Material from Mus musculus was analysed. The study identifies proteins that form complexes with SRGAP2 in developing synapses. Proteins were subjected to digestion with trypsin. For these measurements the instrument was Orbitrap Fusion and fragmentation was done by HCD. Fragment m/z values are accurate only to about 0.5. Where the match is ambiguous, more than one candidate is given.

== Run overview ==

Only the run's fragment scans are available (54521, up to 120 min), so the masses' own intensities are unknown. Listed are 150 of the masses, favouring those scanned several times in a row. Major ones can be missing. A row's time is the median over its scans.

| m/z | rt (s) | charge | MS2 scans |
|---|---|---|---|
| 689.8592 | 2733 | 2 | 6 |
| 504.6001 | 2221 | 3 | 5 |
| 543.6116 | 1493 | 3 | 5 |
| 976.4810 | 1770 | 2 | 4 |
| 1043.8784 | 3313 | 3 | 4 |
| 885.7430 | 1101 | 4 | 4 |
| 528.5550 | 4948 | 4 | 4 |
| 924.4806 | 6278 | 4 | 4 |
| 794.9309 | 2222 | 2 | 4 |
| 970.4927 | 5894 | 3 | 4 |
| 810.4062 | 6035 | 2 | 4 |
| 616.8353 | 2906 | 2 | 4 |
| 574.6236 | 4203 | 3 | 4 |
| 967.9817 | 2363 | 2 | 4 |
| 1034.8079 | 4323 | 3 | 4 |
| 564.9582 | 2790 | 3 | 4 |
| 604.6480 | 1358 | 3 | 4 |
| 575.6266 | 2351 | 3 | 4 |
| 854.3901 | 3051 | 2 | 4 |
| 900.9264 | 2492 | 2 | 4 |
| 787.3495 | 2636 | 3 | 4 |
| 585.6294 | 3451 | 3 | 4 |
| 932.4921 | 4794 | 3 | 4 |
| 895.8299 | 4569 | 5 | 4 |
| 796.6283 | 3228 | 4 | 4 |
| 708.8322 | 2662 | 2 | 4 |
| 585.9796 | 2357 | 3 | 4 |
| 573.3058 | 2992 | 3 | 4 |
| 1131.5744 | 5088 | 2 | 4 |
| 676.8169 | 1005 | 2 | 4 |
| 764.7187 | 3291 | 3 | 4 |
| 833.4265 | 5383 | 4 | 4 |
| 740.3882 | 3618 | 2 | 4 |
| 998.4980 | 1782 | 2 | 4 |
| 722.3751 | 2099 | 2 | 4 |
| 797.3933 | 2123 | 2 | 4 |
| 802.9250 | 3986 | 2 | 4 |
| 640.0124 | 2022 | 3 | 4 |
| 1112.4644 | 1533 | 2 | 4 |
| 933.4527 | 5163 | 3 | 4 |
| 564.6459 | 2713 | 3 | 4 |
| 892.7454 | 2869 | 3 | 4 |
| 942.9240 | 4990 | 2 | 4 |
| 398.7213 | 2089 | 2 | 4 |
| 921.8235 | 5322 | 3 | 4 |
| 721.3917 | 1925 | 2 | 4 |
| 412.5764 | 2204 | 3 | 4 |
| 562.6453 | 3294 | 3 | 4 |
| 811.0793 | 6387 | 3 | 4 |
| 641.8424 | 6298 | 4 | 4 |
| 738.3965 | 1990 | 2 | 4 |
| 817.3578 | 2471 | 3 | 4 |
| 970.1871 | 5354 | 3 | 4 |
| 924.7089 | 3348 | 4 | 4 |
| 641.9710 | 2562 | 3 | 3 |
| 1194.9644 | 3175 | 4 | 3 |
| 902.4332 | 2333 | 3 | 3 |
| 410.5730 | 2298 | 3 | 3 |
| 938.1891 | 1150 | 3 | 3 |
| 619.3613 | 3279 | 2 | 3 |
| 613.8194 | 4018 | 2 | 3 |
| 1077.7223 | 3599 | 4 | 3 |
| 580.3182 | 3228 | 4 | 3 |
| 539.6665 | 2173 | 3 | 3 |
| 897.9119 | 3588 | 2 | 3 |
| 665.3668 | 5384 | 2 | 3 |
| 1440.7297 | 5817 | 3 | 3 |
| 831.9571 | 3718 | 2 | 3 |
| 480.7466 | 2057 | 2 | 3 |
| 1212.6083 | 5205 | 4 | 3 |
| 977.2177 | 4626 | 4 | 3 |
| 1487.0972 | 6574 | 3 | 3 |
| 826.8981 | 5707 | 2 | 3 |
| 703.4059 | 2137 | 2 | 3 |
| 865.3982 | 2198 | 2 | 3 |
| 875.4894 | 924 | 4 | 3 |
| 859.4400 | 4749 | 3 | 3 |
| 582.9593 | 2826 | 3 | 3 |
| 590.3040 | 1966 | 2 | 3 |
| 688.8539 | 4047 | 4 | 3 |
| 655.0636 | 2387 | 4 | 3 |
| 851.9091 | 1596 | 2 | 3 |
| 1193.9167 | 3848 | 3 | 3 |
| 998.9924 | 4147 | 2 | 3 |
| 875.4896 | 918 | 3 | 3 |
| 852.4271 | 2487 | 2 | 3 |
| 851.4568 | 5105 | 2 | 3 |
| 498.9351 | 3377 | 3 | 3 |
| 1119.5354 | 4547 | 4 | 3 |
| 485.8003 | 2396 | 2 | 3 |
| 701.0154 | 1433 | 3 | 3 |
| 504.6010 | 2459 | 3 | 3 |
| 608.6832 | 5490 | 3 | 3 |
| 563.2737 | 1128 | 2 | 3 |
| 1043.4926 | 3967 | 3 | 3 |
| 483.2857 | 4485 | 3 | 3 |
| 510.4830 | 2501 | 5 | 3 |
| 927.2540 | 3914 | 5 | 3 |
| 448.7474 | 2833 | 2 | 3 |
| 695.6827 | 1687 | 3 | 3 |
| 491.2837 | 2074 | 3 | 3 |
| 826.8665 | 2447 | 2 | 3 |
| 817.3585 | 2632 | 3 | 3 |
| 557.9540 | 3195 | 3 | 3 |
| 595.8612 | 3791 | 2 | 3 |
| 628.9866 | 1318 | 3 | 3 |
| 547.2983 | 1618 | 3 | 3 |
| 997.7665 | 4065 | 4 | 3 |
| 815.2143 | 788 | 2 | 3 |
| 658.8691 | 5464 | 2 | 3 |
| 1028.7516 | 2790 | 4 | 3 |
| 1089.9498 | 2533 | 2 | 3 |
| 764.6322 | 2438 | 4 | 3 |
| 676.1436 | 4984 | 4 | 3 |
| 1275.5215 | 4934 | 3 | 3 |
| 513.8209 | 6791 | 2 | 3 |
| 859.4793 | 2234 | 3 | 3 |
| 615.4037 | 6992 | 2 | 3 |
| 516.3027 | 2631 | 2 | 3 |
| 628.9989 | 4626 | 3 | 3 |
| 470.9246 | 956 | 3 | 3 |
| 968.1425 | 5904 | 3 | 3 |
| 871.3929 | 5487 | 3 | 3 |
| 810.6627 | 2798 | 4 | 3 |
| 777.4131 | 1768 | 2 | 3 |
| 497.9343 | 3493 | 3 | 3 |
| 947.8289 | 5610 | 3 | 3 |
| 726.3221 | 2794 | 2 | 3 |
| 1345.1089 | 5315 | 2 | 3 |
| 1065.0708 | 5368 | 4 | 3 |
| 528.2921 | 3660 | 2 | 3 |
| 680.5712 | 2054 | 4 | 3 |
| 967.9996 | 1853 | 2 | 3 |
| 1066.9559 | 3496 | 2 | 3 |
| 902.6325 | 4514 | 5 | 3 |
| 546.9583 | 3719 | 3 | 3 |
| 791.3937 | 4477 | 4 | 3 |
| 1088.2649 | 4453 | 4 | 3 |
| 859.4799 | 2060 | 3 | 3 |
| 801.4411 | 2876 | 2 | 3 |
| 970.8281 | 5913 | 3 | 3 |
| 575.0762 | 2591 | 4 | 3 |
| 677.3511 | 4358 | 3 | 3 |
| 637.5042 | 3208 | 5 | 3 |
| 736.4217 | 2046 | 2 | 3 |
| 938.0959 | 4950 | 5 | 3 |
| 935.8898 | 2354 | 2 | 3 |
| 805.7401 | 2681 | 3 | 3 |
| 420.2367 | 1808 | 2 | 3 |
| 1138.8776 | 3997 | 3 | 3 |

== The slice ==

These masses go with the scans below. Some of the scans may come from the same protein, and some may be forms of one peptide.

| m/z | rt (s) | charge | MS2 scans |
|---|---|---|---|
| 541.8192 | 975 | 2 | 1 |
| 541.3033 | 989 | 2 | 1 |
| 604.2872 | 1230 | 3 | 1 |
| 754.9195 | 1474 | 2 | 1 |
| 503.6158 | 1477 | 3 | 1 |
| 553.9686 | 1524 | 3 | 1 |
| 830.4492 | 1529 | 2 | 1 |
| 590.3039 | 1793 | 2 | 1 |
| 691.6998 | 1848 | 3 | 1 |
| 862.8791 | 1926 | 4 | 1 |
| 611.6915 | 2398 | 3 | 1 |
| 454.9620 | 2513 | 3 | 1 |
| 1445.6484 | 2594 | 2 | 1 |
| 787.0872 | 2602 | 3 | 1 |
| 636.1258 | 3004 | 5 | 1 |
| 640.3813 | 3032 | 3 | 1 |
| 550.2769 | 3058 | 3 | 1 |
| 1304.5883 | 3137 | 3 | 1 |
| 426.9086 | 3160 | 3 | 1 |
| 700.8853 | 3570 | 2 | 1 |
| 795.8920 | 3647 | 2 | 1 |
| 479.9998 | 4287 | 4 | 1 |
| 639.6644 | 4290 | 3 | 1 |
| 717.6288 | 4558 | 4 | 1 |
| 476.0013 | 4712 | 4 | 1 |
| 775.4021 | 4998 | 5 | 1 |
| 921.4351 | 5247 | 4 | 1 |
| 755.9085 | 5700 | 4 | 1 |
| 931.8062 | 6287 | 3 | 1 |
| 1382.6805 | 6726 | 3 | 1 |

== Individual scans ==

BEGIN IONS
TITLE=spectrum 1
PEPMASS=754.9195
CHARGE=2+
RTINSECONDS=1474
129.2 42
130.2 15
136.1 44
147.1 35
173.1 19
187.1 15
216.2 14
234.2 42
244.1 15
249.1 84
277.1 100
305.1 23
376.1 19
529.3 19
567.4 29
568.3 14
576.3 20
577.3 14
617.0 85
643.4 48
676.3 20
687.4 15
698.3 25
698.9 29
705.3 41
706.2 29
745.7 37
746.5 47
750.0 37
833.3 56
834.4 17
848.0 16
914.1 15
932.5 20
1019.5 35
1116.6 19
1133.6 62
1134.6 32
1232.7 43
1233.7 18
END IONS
Ranking:
1) LYVNSVKETGLASK | 0.99
Source protein: Rho guanine nucleotide exchange factor TIAM1 (Tiam1, Q60610)
Assignments: Imm-Y at 136.1, y1+ at 147.1, y2-H2O+ at 216.2, y2+ at 234.2, a2+ at 249.1, b2+ at 277.1, y3+ at 305.1, b3+ at 376.1, y11++ at 567.4, y6+ at 576.3, b5+ at 577.3, y12++ at 617.0, b6+ at 676.3, y7-H2O+ at 687.4, y13++ at 698.3, y7+ at 705.3, prec-H2O++ at 745.7, y8+ at 833.3, y8+ isotope at 834.4, y9+ at 932.5, y10+ at 1019.5, y11-NH3+ at 1116.6, y11+ at 1133.6, y11+ isotope at 1134.6, y12+ at 1232.7, y12+ isotope at 1233.7

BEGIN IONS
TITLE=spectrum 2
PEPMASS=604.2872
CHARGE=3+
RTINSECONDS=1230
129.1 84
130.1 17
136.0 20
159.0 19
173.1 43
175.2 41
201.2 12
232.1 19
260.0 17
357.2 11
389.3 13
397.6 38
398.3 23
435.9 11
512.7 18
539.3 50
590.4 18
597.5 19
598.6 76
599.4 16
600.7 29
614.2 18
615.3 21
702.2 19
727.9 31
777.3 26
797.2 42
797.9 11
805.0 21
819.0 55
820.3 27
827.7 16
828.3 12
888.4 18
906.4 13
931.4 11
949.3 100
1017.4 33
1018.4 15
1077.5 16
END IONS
Ranking:
1) SLREESWEYGRNER | 0.99
Source protein: Putative RNA-binding protein Luc7-like 1 (Luc7l, Q9CYI4)
Assignments: Imm-Y at 136.0, Imm-W at 159.0, a2+ at 173.1, y1+ at 175.2, b2+ at 201.2, b3+ at 357.2, y6++ at 397.6, b7-H2O++ at 435.9, y5-NH3+ at 614.2, b5+ at 615.3, b6+ at 702.2, y11++ at 727.9, y6-NH3+ at 777.3, b13++ at 819.0, b7+ at 888.4, b8+ at 1017.4, b8+ isotope at 1018.4

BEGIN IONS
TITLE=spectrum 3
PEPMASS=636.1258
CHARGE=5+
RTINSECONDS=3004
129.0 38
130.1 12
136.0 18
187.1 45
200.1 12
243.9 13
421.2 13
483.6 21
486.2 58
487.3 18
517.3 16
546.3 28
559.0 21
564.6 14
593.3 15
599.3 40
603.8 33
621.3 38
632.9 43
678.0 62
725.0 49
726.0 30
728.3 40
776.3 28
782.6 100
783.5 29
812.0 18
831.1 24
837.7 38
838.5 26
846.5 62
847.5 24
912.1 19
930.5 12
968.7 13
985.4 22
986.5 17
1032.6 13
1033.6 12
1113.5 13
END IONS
Ranking:
1) SRDQRHPHNLTASGHGASSPEVAGLPAALSR | 0.65
2) VGTDLLEEEITKFEEHVQSVDIAAFDKI isolated at M+1 | 0.05
3) another sequence or form | 0.30
The fragments do not clearly separate these candidates.
Source protein: Next to BRCA1 gene 1 protein (Nbr1, Q91ZQ8), if the peptide is right
Assignments (best match): y5+ at 517.3, b10++ at 621.3, prec-H2O^5 at 632.9, y14++ or y22-H2O+++ at 678.0, b17++ at 912.1, y21++ at 968.7

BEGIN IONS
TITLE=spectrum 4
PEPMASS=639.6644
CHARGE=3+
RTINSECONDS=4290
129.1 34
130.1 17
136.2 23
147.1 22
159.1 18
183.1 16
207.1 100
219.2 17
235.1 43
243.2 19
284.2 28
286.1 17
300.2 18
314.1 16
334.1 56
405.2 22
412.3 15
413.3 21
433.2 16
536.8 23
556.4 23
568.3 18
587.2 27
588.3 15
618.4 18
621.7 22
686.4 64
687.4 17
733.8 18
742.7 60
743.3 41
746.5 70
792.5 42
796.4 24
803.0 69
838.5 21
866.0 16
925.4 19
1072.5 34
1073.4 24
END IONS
Ranking:
1) ADM(ox)VIEAVFEDLGVKHK | 0.99
Source protein: Trifunctional enzyme subunit alpha, mitochondrial (Hadha, Q8BMS1)
Assignments: y1-H2O+ at 129.1, y1+ at 147.1, a2+ at 159.1, y3++ at 207.1, y2+ at 284.2, b3+ at 334.1, a4+ at 405.2, y3+ at 412.3, b4+ at 433.2, y9++ at 536.8, y5+ at 568.3, y11++ at 621.7, y12++ at 686.4, y13++ at 742.7, b7+ at 746.5, y14++ at 792.5, y7+ at 796.4, y15++ at 866.0, y8+ at 925.4, y9+ at 1072.5, y9+ isotope at 1073.4

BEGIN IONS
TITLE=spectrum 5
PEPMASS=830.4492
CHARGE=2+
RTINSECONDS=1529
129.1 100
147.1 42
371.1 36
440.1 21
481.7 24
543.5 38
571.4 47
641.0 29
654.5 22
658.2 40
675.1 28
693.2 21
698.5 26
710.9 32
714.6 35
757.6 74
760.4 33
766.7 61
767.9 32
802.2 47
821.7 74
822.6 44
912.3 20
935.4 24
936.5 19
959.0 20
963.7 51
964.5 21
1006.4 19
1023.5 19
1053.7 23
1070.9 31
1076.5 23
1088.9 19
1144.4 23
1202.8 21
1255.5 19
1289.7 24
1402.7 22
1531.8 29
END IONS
Ranking:
1) KELSAEELSQRLEK | 0.99
Source protein: Eukaryotic translation initiation factor 4 gamma 3 (Eif4g3, Q80XI3)
Assignments: y1-H2O+ at 129.1, y1+ at 147.1, b3+ at 371.1, b4-H2O+ at 440.1, b6+ at 658.2, b12++ or y12-H2O++ at 693.2, b13++ or y13-H2O++ at 757.6, y6+ at 760.4, y13++ at 766.7, prec-H2O++ at 821.7, y10+ at 1202.8, y11+ at 1289.7, y12+ at 1402.7, y13+ at 1531.8

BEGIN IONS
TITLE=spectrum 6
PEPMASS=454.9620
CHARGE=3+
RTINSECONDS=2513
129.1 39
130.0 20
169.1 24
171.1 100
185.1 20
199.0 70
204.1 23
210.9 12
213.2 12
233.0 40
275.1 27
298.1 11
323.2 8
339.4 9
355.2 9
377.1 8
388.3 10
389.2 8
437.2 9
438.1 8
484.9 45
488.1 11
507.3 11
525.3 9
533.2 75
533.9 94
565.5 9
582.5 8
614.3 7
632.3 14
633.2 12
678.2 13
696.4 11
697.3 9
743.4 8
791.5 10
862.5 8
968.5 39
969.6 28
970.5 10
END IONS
Ranking:
1) VVVPPKELILAGK | 0.99
Source protein: Dynactin subunit 4 (Dctn4, Q8CBY8)
Assignments: y1-H2O+ at 129.1, a2+ at 171.1, b2+ at 199.0, y2+ at 204.1, y3+ at 275.1, b3+ at 298.1, b4-H2O+ at 377.1, y4+ at 388.3, y9++ at 484.9, b9++ at 488.1, y10++ at 533.2, y6+ at 614.3, y12++ at 632.3, y7+ at 743.4, b8+ at 862.5, y9+ at 968.5, y9+ isotope at 969.6

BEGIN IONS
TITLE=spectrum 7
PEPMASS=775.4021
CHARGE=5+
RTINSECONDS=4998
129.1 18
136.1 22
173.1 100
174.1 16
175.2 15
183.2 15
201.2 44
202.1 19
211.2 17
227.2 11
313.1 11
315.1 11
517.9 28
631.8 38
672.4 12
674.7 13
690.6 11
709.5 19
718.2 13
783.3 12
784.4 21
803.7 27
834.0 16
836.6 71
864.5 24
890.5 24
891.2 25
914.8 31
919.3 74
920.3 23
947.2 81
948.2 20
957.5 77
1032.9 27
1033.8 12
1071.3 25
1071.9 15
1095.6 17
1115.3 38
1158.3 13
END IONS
Ranking:
1) SLNSEMDNILANLRLPAKPEVSSDEDVQYRVITR | 0.90
Source protein: Trifunctional enzyme subunit alpha, mitochondrial (Hadha, Q8BMS1)
Assignments: Imm-Y at 136.1, a2+ at 173.1, b2-H2O+ at 183.2, b2+ at 201.2, b3+ at 315.1, y8++ at 517.9, y17+++ at 674.7, y13++ at 784.4, y14++ or b15-H2O++ at 834.0, b8+ at 891.2, y16++ or b26+++ at 947.2, y25+++ at 957.5, y27+++ at 1032.9, y28+++ or b29-H2O+++ at 1071.3, y29+++ at 1115.3, y30+++ at 1158.3

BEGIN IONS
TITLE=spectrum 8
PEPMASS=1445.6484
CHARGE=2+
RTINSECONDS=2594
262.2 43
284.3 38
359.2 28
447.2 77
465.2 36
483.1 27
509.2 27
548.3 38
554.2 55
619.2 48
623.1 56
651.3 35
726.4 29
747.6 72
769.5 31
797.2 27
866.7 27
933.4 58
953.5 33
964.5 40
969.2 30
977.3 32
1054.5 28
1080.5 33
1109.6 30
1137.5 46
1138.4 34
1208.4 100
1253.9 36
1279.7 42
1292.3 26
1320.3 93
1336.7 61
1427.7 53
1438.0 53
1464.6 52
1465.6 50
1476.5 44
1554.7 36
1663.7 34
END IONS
Ranking:
1) GPEGAAATAAGEDEGAAQGAAGFGEGAATGGASR | 0.99
Source protein: GNAS complex locus (Gnas, A0A571BE38)
Assignments: y2+ at 262.2, y5+ at 447.2, b6-H2O+ at 465.2, b6+ at 483.1, y6+ at 548.3, b7+ at 554.2, y7+ at 619.2, b9+ at 726.4, b10+ at 797.2, y11+ at 933.4, y12+ at 1080.5, y13+ at 1137.5, y13+ isotope at 1138.4, y14+ at 1208.4, y15+ at 1279.7, y16+ at 1336.7, y17+ at 1464.6, y17+ isotope at 1465.6, b18+ at 1554.7, y20+ at 1663.7

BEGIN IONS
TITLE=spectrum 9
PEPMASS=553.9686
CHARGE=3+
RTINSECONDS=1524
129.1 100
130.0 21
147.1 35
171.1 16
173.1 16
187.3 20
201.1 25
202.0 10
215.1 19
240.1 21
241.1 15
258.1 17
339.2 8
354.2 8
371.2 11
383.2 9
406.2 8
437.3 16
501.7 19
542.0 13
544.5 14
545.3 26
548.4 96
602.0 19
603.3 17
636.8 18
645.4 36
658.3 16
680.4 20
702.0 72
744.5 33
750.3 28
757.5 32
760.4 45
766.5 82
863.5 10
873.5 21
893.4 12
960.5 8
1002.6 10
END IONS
The same neutral mass as scan 5, in a different charge state and at about the same time. Recurring here: scan 5's b3+, b6+, y1+, y6+ and y13++.
Ranking:
1) KELSAEELSQRLEK | 0.99
Source protein: Eukaryotic translation initiation factor 4 gamma 3 (Eif4g3, Q80XI3)
Assignments: y1-H2O+ at 129.1, y1+ at 147.1, b2-H2O+ at 240.1, b2+ at 258.1, b3-NH3+ at 354.2, b3+ at 371.2, y7++ at 437.3, y8++ at 501.7, y4+ at 545.3, y10++ at 602.0, y11++ at 645.4, b6+ at 658.3, y12++ at 702.0, b13++ at 757.5, y6+ at 760.4, y13++ at 766.5, y7+ at 873.5, y8+ at 1002.6

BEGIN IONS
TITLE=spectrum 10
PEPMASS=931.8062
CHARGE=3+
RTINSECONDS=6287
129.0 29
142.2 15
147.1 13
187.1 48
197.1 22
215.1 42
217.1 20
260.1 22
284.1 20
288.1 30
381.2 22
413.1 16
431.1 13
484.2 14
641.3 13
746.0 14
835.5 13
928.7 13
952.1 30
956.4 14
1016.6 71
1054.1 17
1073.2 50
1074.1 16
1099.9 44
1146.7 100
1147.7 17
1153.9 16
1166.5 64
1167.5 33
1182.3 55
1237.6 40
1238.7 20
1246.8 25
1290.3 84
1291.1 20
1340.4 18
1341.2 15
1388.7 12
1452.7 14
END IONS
Ranking:
1) LTSEAFIETMFASKAPIDEAFLYAK | 0.99
Source protein: Xaa-Pro aminopeptidase 3 (Xpnpep3, B7ZMP1)
Assignments: y1-H2O+ at 129.0, y1+ at 147.1, a2+ at 187.1, b2-H2O+ at 197.1, b2+ at 215.1, b3-H2O+ at 284.1, y3+ at 381.2, b4-H2O+ at 413.1, b4+ at 431.1, b5-H2O+ at 484.2, y5+ at 641.3, y17++ at 952.1, y8+ at 956.4, y18++ at 1016.6, y19++ at 1073.2, y20++ at 1146.7, y10+ at 1166.5, y10+ isotope at 1167.5, y21++ at 1182.3, y11+ at 1237.6, y11+ isotope at 1238.7, y22++ at 1246.8, y23++ at 1290.3, y24++ at 1340.4, y13+ at 1452.7

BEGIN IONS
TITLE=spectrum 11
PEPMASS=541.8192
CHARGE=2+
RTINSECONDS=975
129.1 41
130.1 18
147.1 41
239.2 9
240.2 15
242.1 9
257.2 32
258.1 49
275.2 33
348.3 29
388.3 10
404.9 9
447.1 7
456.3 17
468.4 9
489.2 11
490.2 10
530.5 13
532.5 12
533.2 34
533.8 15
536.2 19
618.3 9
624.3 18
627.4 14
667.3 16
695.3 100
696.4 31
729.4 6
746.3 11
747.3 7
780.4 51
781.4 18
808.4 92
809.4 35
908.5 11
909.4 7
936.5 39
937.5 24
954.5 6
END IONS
Ranking:
1) KEPLRSPQK | 0.99
Source protein: Sodium-coupled neutral amino acid transporter 4 (Slc38a4, Q8R1S9)
Assignments: y1-H2O+ at 129.1, y1+ at 147.1, b2-H2O+ at 240.2, y2-H2O+ at 257.2, b2+ at 258.1, y2+ at 275.2, b4+ at 468.4, prec-H2O++ at 533.2, b5+ at 624.3, b7+ at 808.4, b7+ isotope at 809.4, a8+ at 908.5, b8+ at 936.5, y8+ at 954.5

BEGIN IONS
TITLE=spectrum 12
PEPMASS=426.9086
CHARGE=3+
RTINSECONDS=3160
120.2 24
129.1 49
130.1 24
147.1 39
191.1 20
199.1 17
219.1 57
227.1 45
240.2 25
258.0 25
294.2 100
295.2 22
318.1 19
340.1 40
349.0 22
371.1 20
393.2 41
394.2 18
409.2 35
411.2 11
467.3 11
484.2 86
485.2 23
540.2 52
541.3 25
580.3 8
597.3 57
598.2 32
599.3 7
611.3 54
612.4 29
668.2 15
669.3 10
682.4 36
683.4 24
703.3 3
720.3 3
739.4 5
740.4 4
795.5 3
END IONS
Ranking:
1) KEPELAAFVFK | 0.99
Source protein: Rho guanine nucleotide exchange factor TIAM1 (Tiam1, Q60610)
Assignments: Imm-F at 120.2, y1-H2O+ at 129.1, y1+ at 147.1, b2+ at 258.0, y2+ at 294.2, y3+ at 393.2, b4+ at 484.2, b4+ isotope at 485.2, y4+ at 540.2, y4+ isotope at 541.3, b5+ at 597.3, y5+ at 611.3, b6+ at 668.2, y6+ at 682.4, b7+ at 739.4, y7+ at 795.5

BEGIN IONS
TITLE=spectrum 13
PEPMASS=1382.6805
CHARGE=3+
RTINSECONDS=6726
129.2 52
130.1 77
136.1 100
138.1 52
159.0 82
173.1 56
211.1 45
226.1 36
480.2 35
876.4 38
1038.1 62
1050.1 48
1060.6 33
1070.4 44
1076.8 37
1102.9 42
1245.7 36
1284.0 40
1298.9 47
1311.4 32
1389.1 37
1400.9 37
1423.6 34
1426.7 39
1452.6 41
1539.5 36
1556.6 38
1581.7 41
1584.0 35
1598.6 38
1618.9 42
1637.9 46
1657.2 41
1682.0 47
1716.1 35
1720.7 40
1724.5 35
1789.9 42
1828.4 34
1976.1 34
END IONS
Ranking: no reliable match

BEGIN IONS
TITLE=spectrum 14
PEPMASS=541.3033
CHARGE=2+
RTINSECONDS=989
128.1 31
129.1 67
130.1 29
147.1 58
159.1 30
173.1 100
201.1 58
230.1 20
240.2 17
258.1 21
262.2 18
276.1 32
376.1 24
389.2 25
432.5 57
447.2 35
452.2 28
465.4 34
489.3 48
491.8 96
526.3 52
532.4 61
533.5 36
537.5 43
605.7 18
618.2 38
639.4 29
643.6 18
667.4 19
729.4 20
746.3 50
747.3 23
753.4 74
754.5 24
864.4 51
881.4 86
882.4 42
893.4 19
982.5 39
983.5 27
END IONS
Ranking:
1) VTQNIHIEK | 0.99
Source protein: Rho guanine nucleotide exchange factor TIAM1 (Tiam1, Q60610)
Assignments: y1-H2O+ at 129.1, y1+ at 147.1, a2+ at 173.1, b2+ at 201.1, y2-H2O+ at 258.1, y2+ at 276.1, y3+ at 389.2, y8++ at 491.8, y4+ at 526.3, prec-H2O++ at 532.4, y5+ at 639.4, y6+ at 753.4, y6+ isotope at 754.5, y7+ at 881.4, y7+ isotope at 882.4, y8+ at 982.5, y8+ isotope at 983.5

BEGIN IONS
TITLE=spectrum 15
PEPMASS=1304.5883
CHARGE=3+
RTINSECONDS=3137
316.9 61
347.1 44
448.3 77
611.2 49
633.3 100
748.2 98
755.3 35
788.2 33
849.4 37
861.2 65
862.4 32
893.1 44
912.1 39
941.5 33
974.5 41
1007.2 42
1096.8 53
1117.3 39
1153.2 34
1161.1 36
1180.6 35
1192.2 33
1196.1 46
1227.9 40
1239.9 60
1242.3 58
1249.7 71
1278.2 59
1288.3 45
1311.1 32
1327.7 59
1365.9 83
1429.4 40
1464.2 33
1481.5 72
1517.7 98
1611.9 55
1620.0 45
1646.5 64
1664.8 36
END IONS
Ranking:
1) DSNMPDSRDDQQQGASLGTSQDNSQTSSLIDGQTLSK | 0.90
Source protein: Long-chain-fatty-acid--CoA ligase ACSBG1 (Acsbg1, Q99PU5)
Assignments: b3+ at 316.9, y3+ at 347.1, y4+ at 448.3, y6+ at 633.3, y7+ at 748.2, y8+ at 861.2, y9+ at 974.5, y12+ at 1249.7

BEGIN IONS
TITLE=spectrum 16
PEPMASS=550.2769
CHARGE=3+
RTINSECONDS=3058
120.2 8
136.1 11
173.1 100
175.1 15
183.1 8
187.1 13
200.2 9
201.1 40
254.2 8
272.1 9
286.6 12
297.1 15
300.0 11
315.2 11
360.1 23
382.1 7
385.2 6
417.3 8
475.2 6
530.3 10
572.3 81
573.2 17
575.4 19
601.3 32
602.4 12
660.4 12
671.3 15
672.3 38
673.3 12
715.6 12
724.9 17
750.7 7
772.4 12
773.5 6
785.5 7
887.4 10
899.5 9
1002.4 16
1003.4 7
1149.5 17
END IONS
Ranking:
1) SLEGIFDDTVPDGKR | 0.99
Source protein: Rho guanine nucleotide exchange factor TIAM1 (Tiam1, Q60610)
Assignments: a2+ at 173.1, y1+ at 175.1, b2-H2O+ at 183.1, b2+ at 201.1, y5++ at 286.6, y3+ at 360.1, b7++ at 382.1, y4+ at 475.2, b10-H2O++ at 530.3, y5+ at 572.3, y5+ isotope at 573.2, y10++ at 575.4, y12++ at 660.4, y6+ at 671.3, y13++ at 724.9, y7+ or y14-H2O++ at 772.4, y8+ at 887.4, y9+ at 1002.4, y9+ isotope at 1003.4, y10+ at 1149.5

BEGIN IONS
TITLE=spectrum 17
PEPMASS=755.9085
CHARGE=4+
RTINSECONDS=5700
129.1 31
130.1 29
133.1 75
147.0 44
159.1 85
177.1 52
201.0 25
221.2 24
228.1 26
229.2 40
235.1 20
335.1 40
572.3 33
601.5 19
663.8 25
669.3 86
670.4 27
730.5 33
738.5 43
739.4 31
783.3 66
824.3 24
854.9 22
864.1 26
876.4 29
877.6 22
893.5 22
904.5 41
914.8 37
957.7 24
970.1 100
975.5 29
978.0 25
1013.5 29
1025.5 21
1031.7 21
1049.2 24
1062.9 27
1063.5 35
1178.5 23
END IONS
Ranking:
1) KEVADLSM(ox)GDLLLHTSVIWLNPPASLGK | 0.90
Source protein: Rho guanine nucleotide exchange factor TIAM1 (Tiam1, Q60610)
Assignments: y1+ at 147.0, Imm-W at 159.1, y7++ at 335.1, y6+ at 572.3, y7+ at 669.3, y7+ isotope at 670.4, y8+ at 783.3, b16-H2O++ at 854.9, b16++ at 864.1, b17-H2O++ at 904.5, b18++ at 970.1, b19++ at 1063.5, y11-NH3+ at 1178.5

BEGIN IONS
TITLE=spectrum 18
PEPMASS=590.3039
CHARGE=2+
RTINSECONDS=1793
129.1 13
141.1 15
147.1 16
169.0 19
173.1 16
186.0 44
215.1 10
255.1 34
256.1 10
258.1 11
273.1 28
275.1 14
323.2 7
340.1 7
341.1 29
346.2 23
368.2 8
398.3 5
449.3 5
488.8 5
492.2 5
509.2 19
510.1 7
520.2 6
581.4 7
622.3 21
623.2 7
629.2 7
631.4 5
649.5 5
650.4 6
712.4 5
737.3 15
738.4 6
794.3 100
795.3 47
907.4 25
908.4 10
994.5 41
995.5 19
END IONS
Ranking:
1) ANSLGDLYAQK | 0.99
Source protein: Rho guanine nucleotide exchange factor TIAM1 (Tiam1, Q60610)
Assignments: y1-H2O+ at 129.1, y1+ at 147.1, b2-NH3+ at 169.0, b2+ at 186.0, b3-H2O+ at 255.1, y2-NH3+ at 258.1, b3+ at 273.1, y2+ at 275.1, y3+ at 346.2, b4-H2O+ at 368.2, y9-H2O++ at 488.8, y4-NH3+ at 492.2, y4+ at 509.2, y4+ isotope at 510.1, prec-H2O++ at 581.4, y5+ at 622.3, y5+ isotope at 623.2, y6+ at 737.3, y6+ isotope at 738.4, y7+ at 794.3, y7+ isotope at 795.3, y8+ at 907.4, y8+ isotope at 908.4, y9+ at 994.5, y9+ isotope at 995.5

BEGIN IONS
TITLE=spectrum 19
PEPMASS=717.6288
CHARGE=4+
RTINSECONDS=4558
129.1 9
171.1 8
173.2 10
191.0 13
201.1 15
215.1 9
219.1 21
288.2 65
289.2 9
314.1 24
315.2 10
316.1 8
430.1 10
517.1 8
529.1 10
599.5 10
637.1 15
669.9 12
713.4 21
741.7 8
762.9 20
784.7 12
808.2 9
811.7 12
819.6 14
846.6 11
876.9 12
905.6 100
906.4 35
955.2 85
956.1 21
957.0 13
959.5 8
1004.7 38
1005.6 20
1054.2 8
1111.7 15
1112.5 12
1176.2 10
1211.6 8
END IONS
Ranking:
1) MSINAEDVVVGDLVEVKGGDRIPADLR | 0.99
Source protein: Sodium/potassium-transporting ATPase subunit alpha-1 (Atp1a1, Q8VDN2)
Assignments: a2+ at 191.0, b2-H2O+ at 201.1, b2+ at 219.1, y2+ at 288.2, b3-H2O+ at 314.1, b5+ at 517.1, y11++ at 599.5, y18+++ at 637.1, y21+++ at 741.7, y14++ at 762.9, y22+++ at 784.7, y23+++ at 808.2, y15++ at 819.6, y16++ at 876.9, y17++ at 905.6, y18++ at 955.2, b9+ at 959.5, y19++ at 1004.7, y20++ at 1054.2, y21++ at 1111.7, y22++ at 1176.2, y23++ at 1211.6

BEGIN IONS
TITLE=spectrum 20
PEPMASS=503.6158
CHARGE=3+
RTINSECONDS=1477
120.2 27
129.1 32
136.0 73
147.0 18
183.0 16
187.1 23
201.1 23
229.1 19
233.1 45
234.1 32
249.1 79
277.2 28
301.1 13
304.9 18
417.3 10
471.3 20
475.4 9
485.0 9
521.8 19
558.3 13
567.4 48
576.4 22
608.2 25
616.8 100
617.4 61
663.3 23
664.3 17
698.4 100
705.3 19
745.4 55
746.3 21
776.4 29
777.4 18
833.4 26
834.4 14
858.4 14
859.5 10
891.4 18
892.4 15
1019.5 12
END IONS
The same neutral mass as scan 1, at another charge and at about the same time. Shared peaks include scan 1's y2+, y6+, y7+, y8+, y10+, y11++, y12++ and y13++.
Ranking:
1) LYVNSVKETGLASK | 0.99
Source protein: Rho guanine nucleotide exchange factor TIAM1 (Tiam1, Q60610)
Assignments: y1-H2O+ at 129.1, Imm-Y at 136.0, y1+ at 147.0, y2+ at 234.1, a2+ at 249.1, b2+ at 277.2, y8++ at 417.3, y5+ at 475.4, y6-H2O+ or y11-H2O++ at 558.3, y11++ at 567.4, y6+ at 576.4, y12++ at 616.8, y13++ at 698.4, y7+ at 705.3, y8+ at 833.4, y8+ isotope at 834.4, y10+ at 1019.5

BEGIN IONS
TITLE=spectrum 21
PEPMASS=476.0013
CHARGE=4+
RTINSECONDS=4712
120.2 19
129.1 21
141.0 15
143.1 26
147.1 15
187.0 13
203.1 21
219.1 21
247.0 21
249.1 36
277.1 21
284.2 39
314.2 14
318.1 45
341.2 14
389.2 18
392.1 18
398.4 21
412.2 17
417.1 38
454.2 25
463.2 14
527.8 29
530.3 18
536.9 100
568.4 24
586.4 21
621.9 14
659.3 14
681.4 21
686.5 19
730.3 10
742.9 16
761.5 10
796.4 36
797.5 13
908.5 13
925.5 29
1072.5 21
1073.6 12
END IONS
Relative to scan 4, this peptide measures about 16.00 Da lighter. The peaks in common include that scan's y5+, y7+, y8+, y9+, y9++, y11++, y12++ and y13++. Shifted by that mass: scan 4's b3+ to 318.1, b4+ to 417.1, b7+ to 730.3.
Ranking:
1) ADMVIEAVFEDLGVKHK | 0.99
Source protein: Trifunctional enzyme subunit alpha, mitochondrial (Hadha, Q8BMS1)
Assignments: Imm-F at 120.2, y1-H2O+ at 129.1, y1+ at 147.1, b2+ at 187.0, y2+ at 284.2, b3+ at 318.1, y6++ at 341.2, a4+ at 389.2, y3+ at 412.2, b4+ at 417.1, y8-H2O++ at 454.2, y8++ at 463.2, y9-H2O++ at 527.8, b5+ at 530.3, y9++ at 536.9, y5+ at 568.4, y10++ at 586.4, y11++ at 621.9, b6+ at 659.3, y6+ at 681.4, y12++ at 686.5, b7+ at 730.3, y13++ at 742.9, y7+ at 796.4, y7+ isotope at 797.5, y8+ at 925.5, y9+ at 1072.5, y9+ isotope at 1073.6

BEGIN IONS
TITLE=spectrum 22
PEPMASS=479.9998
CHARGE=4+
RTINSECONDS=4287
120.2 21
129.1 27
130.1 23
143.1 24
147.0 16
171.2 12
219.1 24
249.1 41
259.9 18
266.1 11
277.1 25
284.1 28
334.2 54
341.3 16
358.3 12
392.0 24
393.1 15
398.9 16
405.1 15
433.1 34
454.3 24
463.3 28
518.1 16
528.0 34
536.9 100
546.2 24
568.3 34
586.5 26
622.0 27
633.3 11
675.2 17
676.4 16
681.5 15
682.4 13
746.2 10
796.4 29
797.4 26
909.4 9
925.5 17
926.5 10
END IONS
The same neutral mass as scan 4, in a different charge state and at about the same time. Shared peaks include scan 4's b7+, y1+, y2+, y5+, y7+, y8+, y9++ and y11++.
Ranking:
1) ADM(ox)VIEAVFEDLGVKHK | 0.99
Source protein: Trifunctional enzyme subunit alpha, mitochondrial (Hadha, Q8BMS1)
Assignments: Imm-F at 120.2, y1-H2O+ at 129.1, y1+ at 147.0, y2-H2O+ at 266.1, y2+ at 284.1, b3+ at 334.2, y6++ at 341.3, y9+++ at 358.3, y7++ at 398.9, a4+ at 405.1, b4+ at 433.1, y8-H2O++ at 454.3, y8++ at 463.3, y9++ at 536.9, b5+ at 546.2, y5+ at 568.3, y10++ at 586.5, y11++ at 622.0, b6+ or b12++ at 675.2, y6+ at 681.5, b7+ at 746.2, y7+ at 796.4, y8+ at 925.5, y8+ isotope at 926.5

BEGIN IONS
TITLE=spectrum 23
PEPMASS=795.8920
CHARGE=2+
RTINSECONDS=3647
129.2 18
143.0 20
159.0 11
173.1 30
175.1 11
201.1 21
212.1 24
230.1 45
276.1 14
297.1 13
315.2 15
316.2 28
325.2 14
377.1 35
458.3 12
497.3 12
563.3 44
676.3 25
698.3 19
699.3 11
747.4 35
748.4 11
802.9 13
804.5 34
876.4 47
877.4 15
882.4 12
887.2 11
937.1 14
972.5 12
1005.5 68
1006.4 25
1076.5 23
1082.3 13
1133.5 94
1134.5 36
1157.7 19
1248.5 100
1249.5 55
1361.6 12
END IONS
Ranking:
1) AASLDGAEEALWTTR | 0.99
Source protein: Long-chain-fatty-acid--CoA ligase ACSBG1 (Acsbg1, Q99PU5)
Assignments: b2+ at 143.0, Imm-W at 159.0, y1+ at 175.1, b3-H2O+ at 212.1, b3+ at 230.1, y2+ at 276.1, a4+ at 315.2, b4-H2O+ at 325.2, y3+ at 377.1, b5+ at 458.3, b6-H2O+ at 497.3, y4+ at 563.3, y5+ at 676.3, y6+ at 747.4, y6+ isotope at 748.4, y7+ at 876.4, y7+ isotope at 877.4, y8+ at 1005.5, y8+ isotope at 1006.4, y9+ at 1076.5, y10+ at 1133.5, y10+ isotope at 1134.5, y11+ at 1248.5, y11+ isotope at 1249.5, y12+ at 1361.6

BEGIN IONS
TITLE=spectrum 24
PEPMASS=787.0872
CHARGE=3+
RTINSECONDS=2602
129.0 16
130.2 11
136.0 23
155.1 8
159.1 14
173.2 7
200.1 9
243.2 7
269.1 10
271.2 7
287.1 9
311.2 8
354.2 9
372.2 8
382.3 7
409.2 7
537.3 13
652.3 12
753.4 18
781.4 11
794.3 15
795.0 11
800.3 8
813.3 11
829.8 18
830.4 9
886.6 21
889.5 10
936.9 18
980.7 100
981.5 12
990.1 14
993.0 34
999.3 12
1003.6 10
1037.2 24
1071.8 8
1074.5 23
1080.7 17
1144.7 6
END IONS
Ranking:
1) AGASISTLAGLSLREGEDQKEVK | 0.90
Source protein: Dynactin subunit 4 (Dctn4, Q8CBY8)
Assignments: b2+ at 129.0, b3+ at 200.1, b4-H2O+ at 269.1, b4+ at 287.1, a5+ at 372.2, b5-H2O+ at 382.3, prec-H2O+++ at 781.4, y14++ at 794.3, y15++ at 830.4, y16++ at 886.6, y17++ at 936.9, y18++ at 980.7, b20++ at 993.0, y19++ at 1037.2, y20-H2O++ at 1071.8, y20++ at 1080.7, y22++ at 1144.7

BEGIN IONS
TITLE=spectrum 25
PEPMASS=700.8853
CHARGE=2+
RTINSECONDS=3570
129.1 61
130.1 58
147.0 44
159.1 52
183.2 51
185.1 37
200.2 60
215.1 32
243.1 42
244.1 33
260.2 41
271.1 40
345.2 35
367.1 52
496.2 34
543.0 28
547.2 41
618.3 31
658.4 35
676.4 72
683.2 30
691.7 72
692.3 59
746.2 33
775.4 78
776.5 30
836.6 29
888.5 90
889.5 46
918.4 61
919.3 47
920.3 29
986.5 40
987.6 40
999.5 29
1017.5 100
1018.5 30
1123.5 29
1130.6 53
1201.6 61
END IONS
Ranking:
1) QAALELVEATDLK | 0.99
Source protein: Kinase non-catalytic C-lobe domain-containing protein 1 (Kndc1, Q0KK55)
Assignments: y1-H2O+ at 129.1, y1+ at 147.0, b2+ at 200.2, a3+ at 243.1, y2+ at 260.2, b3+ at 271.1, y5+ at 547.2, y6+ at 676.4, prec-H2O++ at 691.7, y7+ at 775.4, y7+ isotope at 776.5, b8-H2O+ at 836.6, y8+ at 888.5, y8+ isotope at 889.5, y9-H2O+ at 999.5, y9+ at 1017.5, y9+ isotope at 1018.5, b11-H2O+ at 1123.5, y10+ at 1130.6, y11+ at 1201.6

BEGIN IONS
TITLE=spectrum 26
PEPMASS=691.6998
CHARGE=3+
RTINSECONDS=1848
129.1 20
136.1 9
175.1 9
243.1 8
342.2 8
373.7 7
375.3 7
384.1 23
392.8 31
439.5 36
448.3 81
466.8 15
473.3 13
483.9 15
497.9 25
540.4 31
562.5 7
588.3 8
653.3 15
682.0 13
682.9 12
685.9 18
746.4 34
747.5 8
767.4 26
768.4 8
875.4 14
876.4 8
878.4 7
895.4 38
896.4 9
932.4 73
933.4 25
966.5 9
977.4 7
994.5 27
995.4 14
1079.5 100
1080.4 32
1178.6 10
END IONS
Ranking:
1) QGRPTINQVFGEGTDAVKR | 0.99
Source protein: Rho guanine nucleotide exchange factor TIAM1 (Tiam1, Q60610)
Assignments: y1+ at 175.1, b3+ at 342.2, y7++ at 373.7, b7++ or y3-H2O+ at 384.1, b8++ at 448.3, y9++ at 466.8, y4+ at 473.3, b9++ at 497.9, y10++ at 540.4, b10-H2O++ at 562.5, y5+ at 588.3, b6+ at 653.3, prec-H2O+++ at 685.9, y7+ at 746.4, y7+ isotope at 747.5, b7+ or y14++ at 767.4, y8+ at 875.4, y8+ isotope at 876.4, b8-NH3+ at 878.4, b8+ at 895.4, b8+ isotope at 896.4, y9+ at 932.4, y9+ isotope at 933.4, a9+ at 966.5, b9-NH3+ at 977.4, b9+ at 994.5, b9+ isotope at 995.4, y10+ at 1079.5, y10+ isotope at 1080.4, y11+ at 1178.6

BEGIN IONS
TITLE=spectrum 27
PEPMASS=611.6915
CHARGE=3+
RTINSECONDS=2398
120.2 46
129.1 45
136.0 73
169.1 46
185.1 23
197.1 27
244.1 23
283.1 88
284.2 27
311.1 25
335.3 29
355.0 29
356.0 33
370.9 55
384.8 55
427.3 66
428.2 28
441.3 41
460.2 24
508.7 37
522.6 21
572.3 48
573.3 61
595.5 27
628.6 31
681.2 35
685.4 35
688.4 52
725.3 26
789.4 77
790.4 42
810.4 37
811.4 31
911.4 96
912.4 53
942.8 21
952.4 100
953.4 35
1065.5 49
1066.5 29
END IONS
Ranking:
1) SRSLKPVLYTDLVVSR | 0.99
Source protein: Isoform 2 of PH and SEC7 domain-containing protein 1 (Psd, Q5DTT2-2)
Assignments: Imm-Y at 136.0, b2+ at 244.1, b6++ at 335.3, b7++ at 384.8, b8++ at 441.3, y4+ at 460.2, b9++ at 522.6, b5+ at 572.3, y5+ at 573.3, y6+ at 688.4, y7+ at 789.4, y7+ isotope at 790.4, y8+ at 952.4, y8+ isotope at 953.4, y9+ at 1065.5, y9+ isotope at 1066.5

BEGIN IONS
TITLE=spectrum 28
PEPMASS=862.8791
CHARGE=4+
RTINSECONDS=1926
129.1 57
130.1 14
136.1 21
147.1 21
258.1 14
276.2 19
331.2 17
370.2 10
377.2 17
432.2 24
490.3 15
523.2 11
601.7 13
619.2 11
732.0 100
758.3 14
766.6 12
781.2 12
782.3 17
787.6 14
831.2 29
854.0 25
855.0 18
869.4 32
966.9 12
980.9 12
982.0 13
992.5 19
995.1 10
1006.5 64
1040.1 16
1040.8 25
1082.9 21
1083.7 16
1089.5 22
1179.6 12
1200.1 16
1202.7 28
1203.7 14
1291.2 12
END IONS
Ranking: unidentified

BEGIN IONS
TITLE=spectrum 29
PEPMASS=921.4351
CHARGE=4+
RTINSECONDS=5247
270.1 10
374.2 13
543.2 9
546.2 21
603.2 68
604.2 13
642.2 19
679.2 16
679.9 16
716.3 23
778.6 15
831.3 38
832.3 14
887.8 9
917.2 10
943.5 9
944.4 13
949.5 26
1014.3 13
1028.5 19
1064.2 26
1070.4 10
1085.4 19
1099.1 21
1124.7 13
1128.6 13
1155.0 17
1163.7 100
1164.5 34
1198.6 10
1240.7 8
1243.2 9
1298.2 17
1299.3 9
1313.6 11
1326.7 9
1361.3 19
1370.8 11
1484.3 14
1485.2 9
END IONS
Ranking:
1) ADLMDRLQAALDNEAGGRPAMEPGN(deam)GSLDLGGDAAGR | 0.90
Source protein: Heterogeneous nuclear ribonucleoprotein U (Hnrnpu, Q8VEK3)
Assignments: y4+ at 374.2, b10++ at 543.2, y6+ or b5+ at 546.2, y7+ at 603.2, y7+ isotope at 604.2, y15++ at 679.2, y8+ at 716.3, y9+ at 831.3, y9+ isotope at 832.3, prec-H2O++++ at 917.2, b8+ at 943.5, y10+ at 944.4, b18++ at 949.5, y22++ at 1028.5, y23++ at 1064.2, y12-H2O+ at 1070.4, b10+ at 1085.4, b21++ at 1099.1, y24++ at 1128.6, b22-NH3++ or b22-H2O++ at 1155.0, b22++ at 1163.7, b11+ at 1198.6, b24++ at 1240.7, y26++ at 1243.2, b25++ at 1298.2, b12+ at 1313.6, b26++ at 1326.7, b27-H2O++ at 1361.3, y29++ at 1370.8, b29++ at 1484.3

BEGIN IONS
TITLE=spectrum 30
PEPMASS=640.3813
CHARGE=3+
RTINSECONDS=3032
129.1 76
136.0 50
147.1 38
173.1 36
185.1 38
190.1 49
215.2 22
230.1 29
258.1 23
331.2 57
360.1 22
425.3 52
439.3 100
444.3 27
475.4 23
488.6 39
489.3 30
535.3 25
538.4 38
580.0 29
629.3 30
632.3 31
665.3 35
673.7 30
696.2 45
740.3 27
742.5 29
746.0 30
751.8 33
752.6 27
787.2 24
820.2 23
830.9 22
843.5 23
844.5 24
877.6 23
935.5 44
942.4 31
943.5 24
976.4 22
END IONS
Ranking:
1) AIRLNDGHVVTLGLLAQK isolated at M+1 | 0.99
Source protein: Ras-specific guanine nucleotide-releasing factor 1 (Rasgrf1, P27671)
Assignments: y1-H2O+ at 129.1, y1+ at 147.1, b2+ at 185.1, y4++ at 230.1, y2-NH3+ at 258.1, b8++ at 439.3, b9++ at 488.6, b10++ at 538.4, b11-H2O++ at 580.0, y6+ at 629.3, b13++ at 673.7, b7+ at 740.3, y7+ at 742.5, b15++ at 787.2, y8+ at 843.5, b8+ or b17-H2O++ at 877.6, y9+ at 942.4, y9+ isotope at 943.5, b9+ at 976.4

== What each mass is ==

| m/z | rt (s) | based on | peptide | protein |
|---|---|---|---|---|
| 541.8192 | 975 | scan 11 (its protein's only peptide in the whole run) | KEPLRSPQK | Slc38a4 (rests on one peptide) |
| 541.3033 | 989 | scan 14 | VTQNIHIEK | Tiam1 |
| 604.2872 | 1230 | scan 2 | SLREESWEYGRNER | Luc7l |
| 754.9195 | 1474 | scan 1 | LYVNSVKETGLASK | Tiam1 |
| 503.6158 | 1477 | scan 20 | LYVNSVKETGLASK | Tiam1 |
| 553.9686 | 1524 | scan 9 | KELSAEELSQRLEK | Eif4g3 |
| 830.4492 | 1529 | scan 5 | KELSAEELSQRLEK | Eif4g3 |
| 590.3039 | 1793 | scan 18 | ANSLGDLYAQK | Tiam1 |
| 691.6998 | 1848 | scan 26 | QGRPTINQVFGEGTDAVKR | Tiam1 |
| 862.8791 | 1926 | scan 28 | not assigned | - |
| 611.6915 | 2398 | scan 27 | SRSLKPVLYTDLVVSR | Psd |
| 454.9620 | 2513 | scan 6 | VVVPPKELILAGK | Dctn4 |
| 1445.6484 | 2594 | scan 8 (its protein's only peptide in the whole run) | GPEGAAATAAGEDEGAAQGAAGFGEGAATGGASR | Gnas (rests on one peptide) |
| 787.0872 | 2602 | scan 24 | AGASISTLAGLSLREGEDQKEVK | Dctn4 |
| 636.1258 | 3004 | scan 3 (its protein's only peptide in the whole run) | SRDQRHPHNLTASGHGASSPEVAGLPAALSR (uncertain) | Nbr1, if the peptide is right (rests on one peptide) |
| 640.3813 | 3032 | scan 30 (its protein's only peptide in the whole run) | AIRLNDGHVVTLGLLAQK isolated at M+1 | Rasgrf1 (rests on one peptide) |
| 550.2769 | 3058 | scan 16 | SLEGIFDDTVPDGKR | Tiam1 |
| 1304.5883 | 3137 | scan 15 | DSNMPDSRDDQQQGASLGTSQDNSQTSSLIDGQTLSK | Acsbg1 |
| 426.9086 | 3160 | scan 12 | KEPELAAFVFK | Tiam1 |
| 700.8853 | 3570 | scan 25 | QAALELVEATDLK | Kndc1 |
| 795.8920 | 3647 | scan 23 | AASLDGAEEALWTTR | Acsbg1 |
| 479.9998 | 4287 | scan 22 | ADM(ox)VIEAVFEDLGVKHK | Hadha |
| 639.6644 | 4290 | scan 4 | ADM(ox)VIEAVFEDLGVKHK | Hadha |
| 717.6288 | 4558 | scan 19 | MSINAEDVVVGDLVEVKGGDRIPADLR | Atp1a1 |
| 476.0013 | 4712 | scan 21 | ADMVIEAVFEDLGVKHK | Hadha |
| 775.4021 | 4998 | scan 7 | SLNSEMDNILANLRLPAKPEVSSDEDVQYRVITR | Hadha |
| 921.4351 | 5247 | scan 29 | ADLMDRLQAALDNEAGGRPAMEPGN(deam)GSLDLGGDAAGR | Hnrnpu |
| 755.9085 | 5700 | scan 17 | KEVADLSM(ox)GDLLLHTSVIWLNPPASLGK | Tiam1 |
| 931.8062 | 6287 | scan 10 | LTSEAFIETMFASKAPIDEAFLYAK | Xpnpep3 |
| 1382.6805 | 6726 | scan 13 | not assigned | - |

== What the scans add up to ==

- Scans 1, 12, 14, 16, 17, 18, 20 and 26: 7 peptides of Rho guanine nucleotide exchange factor TIAM1 (Tiam1, Q60610). These scans cover residues 229-239, 707-740, 842-850, 873-886, 1257-1284 and 1287-1297 of its 1591 residues.
- Scans 4, 7, 21 and 22: 2 peptides of Trifunctional enzyme subunit alpha, mitochondrial (Hadha, Q8BMS1). These scans cover residues 441-457 and 647-680 of its 763 residues.
- Scans 6 and 24: 2 peptides of Dynactin subunit 4 (Dctn4, Q8CBY8). These scans cover residues 200-222 and 365-377 of its 467 residues.
- Scans 15 and 23: 2 peptides of Long-chain-fatty-acid--CoA ligase ACSBG1 (Acsbg1, Q99PU5). These scans cover residues 15-51 and 68-82 of its 721 residues.